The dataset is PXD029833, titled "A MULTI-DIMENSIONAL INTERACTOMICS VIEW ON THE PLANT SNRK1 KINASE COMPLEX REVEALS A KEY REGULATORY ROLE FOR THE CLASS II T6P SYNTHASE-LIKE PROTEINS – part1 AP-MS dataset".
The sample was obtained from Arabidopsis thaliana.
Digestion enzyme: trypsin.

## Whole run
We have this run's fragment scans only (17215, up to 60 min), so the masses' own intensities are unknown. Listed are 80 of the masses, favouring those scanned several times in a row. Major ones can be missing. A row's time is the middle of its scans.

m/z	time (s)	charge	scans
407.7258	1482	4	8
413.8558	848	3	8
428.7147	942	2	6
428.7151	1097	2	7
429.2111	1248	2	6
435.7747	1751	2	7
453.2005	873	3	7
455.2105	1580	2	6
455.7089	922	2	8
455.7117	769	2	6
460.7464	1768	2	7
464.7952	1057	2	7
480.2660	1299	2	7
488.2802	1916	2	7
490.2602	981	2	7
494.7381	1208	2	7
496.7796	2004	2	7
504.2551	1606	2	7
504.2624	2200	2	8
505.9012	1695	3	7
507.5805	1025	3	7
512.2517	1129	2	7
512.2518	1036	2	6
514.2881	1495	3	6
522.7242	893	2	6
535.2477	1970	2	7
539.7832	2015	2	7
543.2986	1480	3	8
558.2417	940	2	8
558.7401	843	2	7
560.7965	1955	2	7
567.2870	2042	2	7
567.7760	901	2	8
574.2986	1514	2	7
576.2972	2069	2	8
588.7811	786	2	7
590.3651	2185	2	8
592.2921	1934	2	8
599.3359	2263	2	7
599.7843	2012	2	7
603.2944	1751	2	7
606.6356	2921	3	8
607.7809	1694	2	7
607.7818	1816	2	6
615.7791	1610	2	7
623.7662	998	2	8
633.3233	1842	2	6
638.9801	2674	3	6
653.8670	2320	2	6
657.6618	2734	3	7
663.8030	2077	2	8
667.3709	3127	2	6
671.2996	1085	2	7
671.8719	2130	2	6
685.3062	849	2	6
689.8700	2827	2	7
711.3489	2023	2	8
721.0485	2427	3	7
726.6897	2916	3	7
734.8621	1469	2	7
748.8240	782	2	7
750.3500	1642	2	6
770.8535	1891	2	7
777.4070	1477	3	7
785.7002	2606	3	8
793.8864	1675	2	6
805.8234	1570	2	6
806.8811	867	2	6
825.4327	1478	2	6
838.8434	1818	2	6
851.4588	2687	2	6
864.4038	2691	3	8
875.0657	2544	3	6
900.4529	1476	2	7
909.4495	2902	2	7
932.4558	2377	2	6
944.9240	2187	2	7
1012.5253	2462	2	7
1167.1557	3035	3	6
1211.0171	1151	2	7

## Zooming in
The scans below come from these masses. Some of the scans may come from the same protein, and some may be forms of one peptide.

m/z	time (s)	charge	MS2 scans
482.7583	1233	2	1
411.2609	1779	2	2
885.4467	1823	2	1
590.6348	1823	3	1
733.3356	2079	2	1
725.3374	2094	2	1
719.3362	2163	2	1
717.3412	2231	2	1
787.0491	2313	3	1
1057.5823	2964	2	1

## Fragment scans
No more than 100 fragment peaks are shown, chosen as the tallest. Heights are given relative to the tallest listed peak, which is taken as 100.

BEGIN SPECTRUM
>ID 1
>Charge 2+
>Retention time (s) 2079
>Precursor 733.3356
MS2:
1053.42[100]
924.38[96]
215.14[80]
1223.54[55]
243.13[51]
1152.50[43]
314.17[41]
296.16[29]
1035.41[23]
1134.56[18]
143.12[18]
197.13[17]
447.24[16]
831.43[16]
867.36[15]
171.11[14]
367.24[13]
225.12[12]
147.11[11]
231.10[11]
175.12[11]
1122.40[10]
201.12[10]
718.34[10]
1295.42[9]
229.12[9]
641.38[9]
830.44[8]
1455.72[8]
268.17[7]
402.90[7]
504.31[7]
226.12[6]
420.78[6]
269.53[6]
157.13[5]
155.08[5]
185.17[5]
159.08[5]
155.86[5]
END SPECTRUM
Matched peaks: 143.12 is int. AV-CO | 147.11 is y1 | 171.11 is int. AV | 201.12 is int. VE-CO | 215.14 is a2 | 225.12 is b2-H2O | 229.12 is int. VE | 243.13 is b2 | 296.16 is b3-H2O | 314.17 is b3 | 447.24 is y3 | 867.36 is y6 | 924.38 is y7 | 1035.41 is y8-H2O | 1053.42 is y8 | 1152.50 is y9 | 1223.54 is y10
Hits:
1. EIAVEGSW[Dioxidation]DNWK (confidence 0.85)

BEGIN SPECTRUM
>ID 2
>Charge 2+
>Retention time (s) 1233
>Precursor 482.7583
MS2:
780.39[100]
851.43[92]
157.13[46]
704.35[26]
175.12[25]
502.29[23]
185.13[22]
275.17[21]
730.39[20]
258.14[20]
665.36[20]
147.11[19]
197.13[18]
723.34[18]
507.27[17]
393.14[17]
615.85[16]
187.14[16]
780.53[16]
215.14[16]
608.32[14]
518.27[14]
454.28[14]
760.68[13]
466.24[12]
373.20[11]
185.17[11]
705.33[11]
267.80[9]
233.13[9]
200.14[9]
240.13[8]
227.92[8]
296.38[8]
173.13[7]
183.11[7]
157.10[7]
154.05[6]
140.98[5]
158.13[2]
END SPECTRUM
Matched peaks: 147.11 is y1 | 157.13 is a2 | 185.13 is b2 | 258.14 is y2-NH3 | 275.17 is y2 | 393.14 is int. DYN | 502.29 is y4 | 665.36 is y5 | 780.39 is y6 | 851.43 is y7
Hits:
1. LADYNIQK (confidence 0.99)

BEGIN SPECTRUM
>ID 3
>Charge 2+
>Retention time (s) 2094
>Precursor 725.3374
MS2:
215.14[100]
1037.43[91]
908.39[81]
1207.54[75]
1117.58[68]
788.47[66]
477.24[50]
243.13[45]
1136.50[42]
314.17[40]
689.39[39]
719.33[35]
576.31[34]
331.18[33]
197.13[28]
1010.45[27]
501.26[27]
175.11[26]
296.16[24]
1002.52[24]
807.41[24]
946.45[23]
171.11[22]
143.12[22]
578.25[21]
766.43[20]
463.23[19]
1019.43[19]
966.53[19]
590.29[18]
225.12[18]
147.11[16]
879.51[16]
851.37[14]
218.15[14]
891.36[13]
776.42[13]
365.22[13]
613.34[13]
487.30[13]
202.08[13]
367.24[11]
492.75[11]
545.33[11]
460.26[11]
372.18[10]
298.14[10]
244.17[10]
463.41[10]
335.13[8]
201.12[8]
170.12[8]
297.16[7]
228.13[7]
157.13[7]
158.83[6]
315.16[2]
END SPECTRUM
Against scan 1, the neutral mass is about 16.00 Da lighter. The peaks in common include that scan's b2, b3 and y1. Shifted by that mass: scan 1's y6 to 851.37, y7 to 908.39, y8 to 1037.43, y9 to 1136.50, y10 to 1207.54.
Matched peaks: 143.12 is int. AV-CO | 147.11 is y1 | 171.11 is int. AV | 215.14 is a2 | 225.12 is b2-H2O | 243.13 is b2 | 296.16 is b3-H2O | 314.17 is b3 | 331.18 is y2-H2O | 463.23 is y3 | 578.25 is y4 | 851.37 is y6 | 891.36 is y7-NH3 | 908.39 is y7 | 1019.43 is y8-H2O | 1037.43 is y8 | 1136.50 is y9 | 1207.54 is y10
Hits:
1. EIAVEGSWDNW[Oxidation]K (confidence 0.75)

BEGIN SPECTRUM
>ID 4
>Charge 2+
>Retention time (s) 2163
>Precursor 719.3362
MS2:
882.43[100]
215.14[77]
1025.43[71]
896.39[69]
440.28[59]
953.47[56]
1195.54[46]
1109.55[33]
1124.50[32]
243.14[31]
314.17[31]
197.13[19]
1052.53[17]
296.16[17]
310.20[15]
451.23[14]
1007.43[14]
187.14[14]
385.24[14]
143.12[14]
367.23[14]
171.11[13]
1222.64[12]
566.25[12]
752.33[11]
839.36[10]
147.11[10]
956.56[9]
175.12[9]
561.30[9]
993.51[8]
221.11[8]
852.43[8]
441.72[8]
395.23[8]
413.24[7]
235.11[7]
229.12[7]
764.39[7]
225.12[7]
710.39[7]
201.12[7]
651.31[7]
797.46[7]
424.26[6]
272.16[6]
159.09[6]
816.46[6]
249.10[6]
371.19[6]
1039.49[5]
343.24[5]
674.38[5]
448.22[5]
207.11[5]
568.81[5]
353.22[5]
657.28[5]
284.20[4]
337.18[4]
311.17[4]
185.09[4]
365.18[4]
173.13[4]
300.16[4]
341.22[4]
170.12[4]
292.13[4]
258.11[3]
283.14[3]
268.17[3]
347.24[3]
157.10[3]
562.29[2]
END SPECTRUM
Against scan 1, this peptide measures about 28.00 Da lighter. The peaks in common include that scan's b2, b3 and y1. Moved by the same mass: scan 1's y6 to 839.36, y7 to 896.39, y8 to 1025.43, y9 to 1124.50, y10 to 1195.54.
Matched peaks: 143.12 is int. AV-CO | 147.11 is y1 | 171.11 is int. AV | 201.12 is int. VE-CO | 215.14 is a2 | 225.12 is b2-H2O | 229.12 is int. VE | 243.14 is b2 | 284.20 is int. IAV | 296.16 is b3-H2O | 300.16 is int. AVE | 314.17 is b3 | 337.18 is y2 | 385.24 is a4 | 395.23 is b4-H2O | 413.24 is b4 | 451.23 is y3 | 566.25 is y4 | 752.33 is y5 | 839.36 is y6 | 896.39 is y7 | 1007.43 is y8-H2O | 1025.43 is y8 | 1124.50 is y9 | 1195.54 is y10
Hits:
1. EIAVEGSWDNW[Trp->Kynurenin]K (confidence 0.90)

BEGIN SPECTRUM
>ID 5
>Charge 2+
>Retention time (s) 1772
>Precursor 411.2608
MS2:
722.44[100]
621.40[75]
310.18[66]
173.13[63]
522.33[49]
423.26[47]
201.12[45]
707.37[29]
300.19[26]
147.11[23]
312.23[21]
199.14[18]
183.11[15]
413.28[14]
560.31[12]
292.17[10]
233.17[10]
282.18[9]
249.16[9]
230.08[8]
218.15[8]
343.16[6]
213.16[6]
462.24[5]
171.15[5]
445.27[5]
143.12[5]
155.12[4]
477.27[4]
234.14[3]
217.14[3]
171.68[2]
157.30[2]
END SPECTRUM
Matched peaks: 147.11 is y1 | 171.15 is int. VV-CO | 173.13 is a2 | 183.11 is b2-H2O | 199.14 is int. VV | 201.12 is b2 | 213.16 is int. VL | 282.18 is b3-H2O | 292.17 is y2-H2O | 300.19 is b3 | 310.18 is y2 | 312.23 is int. VVL | 413.28 is int. TVVL | 423.26 is y3 | 522.33 is y4 | 621.40 is y5 | 722.44 is y6
Hits:
1. VTVVLYK (confidence 0.99)

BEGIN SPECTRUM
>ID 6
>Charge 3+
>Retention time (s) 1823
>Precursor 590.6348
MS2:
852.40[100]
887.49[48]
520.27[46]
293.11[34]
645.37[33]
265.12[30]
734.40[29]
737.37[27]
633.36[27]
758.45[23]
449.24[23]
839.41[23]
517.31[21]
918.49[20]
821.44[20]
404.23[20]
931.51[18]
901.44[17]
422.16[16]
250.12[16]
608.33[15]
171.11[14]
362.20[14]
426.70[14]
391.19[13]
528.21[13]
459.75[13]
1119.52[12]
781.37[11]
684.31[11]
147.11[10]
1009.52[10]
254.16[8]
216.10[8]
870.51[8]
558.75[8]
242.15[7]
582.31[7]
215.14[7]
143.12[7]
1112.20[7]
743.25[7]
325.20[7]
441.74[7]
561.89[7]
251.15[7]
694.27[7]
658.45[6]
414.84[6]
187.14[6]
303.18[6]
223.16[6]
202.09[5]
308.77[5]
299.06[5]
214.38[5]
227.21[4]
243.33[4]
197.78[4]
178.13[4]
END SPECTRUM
Matched peaks: 147.11 is y1 | 187.14 is int. TL-CO | 215.14 is int. TL | 216.10 is int. SQ | 254.16 is int. PR | 325.20 is b3 | 362.20 is y3 | 426.70 is b7++ | 449.24 is y4 | 459.75 is y9++ | 520.27 is y5 | 528.21 is int. PWED | 608.33 is b5 | 633.36 is y6 | 734.40 is y7 | 737.37 is b6 | 821.44 is y8 | 852.40 is b7 | 918.49 is y9 | 1119.52 is b10-H2O
Hits:
1. APRPWEDPSTLASSQK (confidence 0.99)
Further peaks fit a co-eluting peptide: YEELQITAGR (2+, m/z 590.31): 293.11 is b2 | 303.18 is y3 | 404.23 is y4 | 422.16 is b3 | 517.31 is y5 | 645.37 is y6 | 758.45 is y7 | 887.49 is y8

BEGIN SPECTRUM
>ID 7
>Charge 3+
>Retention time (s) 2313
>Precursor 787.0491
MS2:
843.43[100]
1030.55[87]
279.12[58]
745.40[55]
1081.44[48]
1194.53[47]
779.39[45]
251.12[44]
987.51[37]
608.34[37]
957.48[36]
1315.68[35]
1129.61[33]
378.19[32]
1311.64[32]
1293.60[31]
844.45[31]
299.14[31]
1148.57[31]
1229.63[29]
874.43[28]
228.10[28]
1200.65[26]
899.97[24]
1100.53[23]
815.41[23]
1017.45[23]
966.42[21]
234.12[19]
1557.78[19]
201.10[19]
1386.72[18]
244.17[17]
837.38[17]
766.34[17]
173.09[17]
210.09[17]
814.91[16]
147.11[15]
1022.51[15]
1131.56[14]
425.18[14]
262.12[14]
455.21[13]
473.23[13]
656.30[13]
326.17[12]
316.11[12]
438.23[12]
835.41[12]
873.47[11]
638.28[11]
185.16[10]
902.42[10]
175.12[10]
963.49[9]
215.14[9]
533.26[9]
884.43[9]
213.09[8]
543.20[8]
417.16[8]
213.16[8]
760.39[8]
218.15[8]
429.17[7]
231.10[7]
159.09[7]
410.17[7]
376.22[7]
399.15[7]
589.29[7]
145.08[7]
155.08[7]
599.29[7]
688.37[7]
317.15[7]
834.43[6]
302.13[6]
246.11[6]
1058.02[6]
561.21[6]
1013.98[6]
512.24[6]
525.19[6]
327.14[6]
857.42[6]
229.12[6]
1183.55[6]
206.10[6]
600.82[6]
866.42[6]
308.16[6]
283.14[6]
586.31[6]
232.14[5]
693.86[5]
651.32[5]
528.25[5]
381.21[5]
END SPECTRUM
Matched peaks: 147.11 is y1 | 155.08 is int. TA-H2O | 159.09 is imm W | 173.09 is int. TA | 218.15 is y2 | 228.10 is b3-H2O | 246.11 is b3 | 299.14 is b4-H2O | 302.13 is int. TAE | 316.11 is int. AED | 317.15 is b4 | 381.21 is y3 | 417.16 is int. TAED | 438.23 is y4 | 543.20 is b6-H2O | 561.21 is b6 | 600.82 is y11++ | 608.34 is y6 | 693.86 is y13++ | 745.40 is y7 | 779.39 is y15++ | 814.91 is y16++ | 815.41 is y16++ M+1 | 834.43 is y17-H2O++ | 843.43 is y17++ | 899.97 is y18++ | 957.48 is y19++ | 1030.55 is y9 | 1129.61 is y10 | 1200.65 is y11 | 1315.68 is y12 | 1386.72 is y13 | 1557.78 is y15
Hits:
1. GSTAEDLGAGNADAVWVHGLGYAK (confidence 0.99)
Further peaks fit a co-eluting peptide: MFVLDEADEM[Oxidation]LSR (2+, m/z 786.36): 175.12 is y1 | 279.12 is b2 | 378.19 is b3 | 651.32 is y5 | 766.34 is y6 | 837.38 is y7 | 966.42 is y8 | 1081.44 is y9 | 1194.53 is y10 | 1293.60 is y11

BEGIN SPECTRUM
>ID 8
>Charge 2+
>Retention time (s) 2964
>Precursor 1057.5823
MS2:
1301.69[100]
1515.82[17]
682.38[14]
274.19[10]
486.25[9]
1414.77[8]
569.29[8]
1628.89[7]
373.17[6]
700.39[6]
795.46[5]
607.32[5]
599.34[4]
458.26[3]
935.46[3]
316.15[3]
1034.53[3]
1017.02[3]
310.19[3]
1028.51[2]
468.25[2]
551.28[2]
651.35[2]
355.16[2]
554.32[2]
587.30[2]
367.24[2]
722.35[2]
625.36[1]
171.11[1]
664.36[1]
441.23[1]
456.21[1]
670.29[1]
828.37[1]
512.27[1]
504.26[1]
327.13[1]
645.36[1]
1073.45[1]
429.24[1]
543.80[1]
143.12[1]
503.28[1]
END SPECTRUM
Matched peaks: 143.12 is a2 | 171.11 is b2 | 274.19 is y2 | 316.15 is int. ISD | 355.16 is b4-H2O | 367.24 is int. PGLV | 373.17 is b4 | 429.24 is int. ISDI | 458.26 is a5 | 468.25 is b5-H2O | 486.25 is b5 | 599.34 is b6 | 607.32 is y5 | 651.35 is y12++ | 682.38 is b7-H2O | 700.39 is b7 | 722.35 is y6 | 795.46 is b8-H2O | 935.46 is y8 | 1034.53 is y9 | 1301.69 is y12 | 1414.77 is y13 | 1515.82 is y14 | 1628.89 is y15
Hits:
1. GISDIITIPGLVNVDFADVR (confidence 0.99)

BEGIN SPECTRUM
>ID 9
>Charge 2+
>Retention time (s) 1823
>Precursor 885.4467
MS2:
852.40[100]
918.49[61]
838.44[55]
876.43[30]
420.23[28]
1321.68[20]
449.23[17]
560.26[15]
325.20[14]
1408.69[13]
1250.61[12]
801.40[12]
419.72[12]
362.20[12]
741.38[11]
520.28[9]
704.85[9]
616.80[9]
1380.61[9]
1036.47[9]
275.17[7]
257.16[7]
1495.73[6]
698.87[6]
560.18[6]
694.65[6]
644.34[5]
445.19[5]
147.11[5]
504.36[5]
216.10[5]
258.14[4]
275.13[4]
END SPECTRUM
Same neutral mass as scan 6, in a different charge state and at about the same time. Recurring here: scan 6's b3, b7, y1, y3, y4, y5 and y9.
Matched peaks: 147.11 is y1 | 216.10 is int. SQ | 257.16 is y2-H2O | 258.14 is y2-NH3 | 275.17 is y2 | 325.20 is b3 | 362.20 is y3 | 449.23 is y4 | 520.28 is y5 | 560.26 is b10-H2O++ | 616.80 is b11-H2O++ | 704.85 is b13++ | 801.40 is y14++ | 852.40 is b7 | 876.43 is parent-H2O++ | 918.49 is y9 | 1036.47 is b9 | 1250.61 is b11 | 1321.68 is b12 | 1408.69 is b13 | 1495.73 is b14
Hits:
1. APRPWEDPSTLASSQK (confidence 0.99)

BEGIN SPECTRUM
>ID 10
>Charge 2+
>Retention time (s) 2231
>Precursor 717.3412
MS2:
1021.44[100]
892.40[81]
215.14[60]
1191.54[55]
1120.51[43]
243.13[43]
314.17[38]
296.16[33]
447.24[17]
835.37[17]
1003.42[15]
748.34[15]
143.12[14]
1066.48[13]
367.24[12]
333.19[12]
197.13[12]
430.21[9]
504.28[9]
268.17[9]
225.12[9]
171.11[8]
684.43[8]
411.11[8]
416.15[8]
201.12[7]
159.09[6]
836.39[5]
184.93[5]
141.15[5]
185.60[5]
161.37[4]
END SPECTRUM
Compared with scan 4, the neutral mass is about 3.99 Da lighter. The peaks in common include scan 4's b2 and b3. Moved by the same mass: that scan's y2 to 333.19, y3 to 447.24, y5 to 748.34, y6 to 835.37, y7 to 892.40.
Matched peaks: 143.12 is int. AV-CO | 159.09 is imm W | 171.11 is int. AV | 215.14 is a2 | 225.12 is b2-H2O | 243.13 is b2 | 296.16 is b3-H2O | 314.17 is b3 | 333.19 is y2 | 430.21 is y3-NH3 | 447.24 is y3 | 748.34 is y5 | 835.37 is y6 | 892.40 is y7 | 1003.42 is y8-H2O | 1021.44 is y8 | 1120.51 is y9 | 1191.54 is y10
Hits:
1. EIAVEGSWDNWK (confidence 0.99)

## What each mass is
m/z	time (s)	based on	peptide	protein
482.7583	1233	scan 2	LADYNIQK	RPL40A (or a close relative)
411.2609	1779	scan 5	VTVVLYK	KINB2 (or a close relative)
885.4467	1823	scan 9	APRPWEDPSTLASSQK	hypothetical protein (A0A384L4L6)
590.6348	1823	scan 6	APRPWEDPSTLASSQK	hypothetical protein (A0A384L4L6)
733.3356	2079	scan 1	EIAVEGSW[Dioxidation]DNWK	KINB2
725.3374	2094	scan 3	EIAVEGSWDNW[Oxidation]K (uncertain)	KINB2, if the peptide is right
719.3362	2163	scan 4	EIAVEGSWDNW[Trp->Kynurenin]K	KINB2
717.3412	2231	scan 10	EIAVEGSWDNWK	KINB2
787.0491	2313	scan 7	GSTAEDLGAGNADAVWVHGLGYAK	hypothetical protein (A0A384L4L6)
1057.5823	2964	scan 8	GISDIITIPGLVNVDFADVR	FTSZ2-1 (or a close relative)

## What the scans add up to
- Scans 1, 4, 5 and 10: 2 peptides of SNF1-related protein kinase regulatory subunit beta-2 (KINB2, Q9SCY5). These scans cover residues 114-125 and 279-285 of its 289 residues. 1 of the peptides could also come from a close relative. Scan 3 may belong here too.
- Scans 6, 7 and 9: 2 peptides of hypothetical protein (At3g52220, A0A384L4L6). These scans cover residues 111-150 of its 237 residues.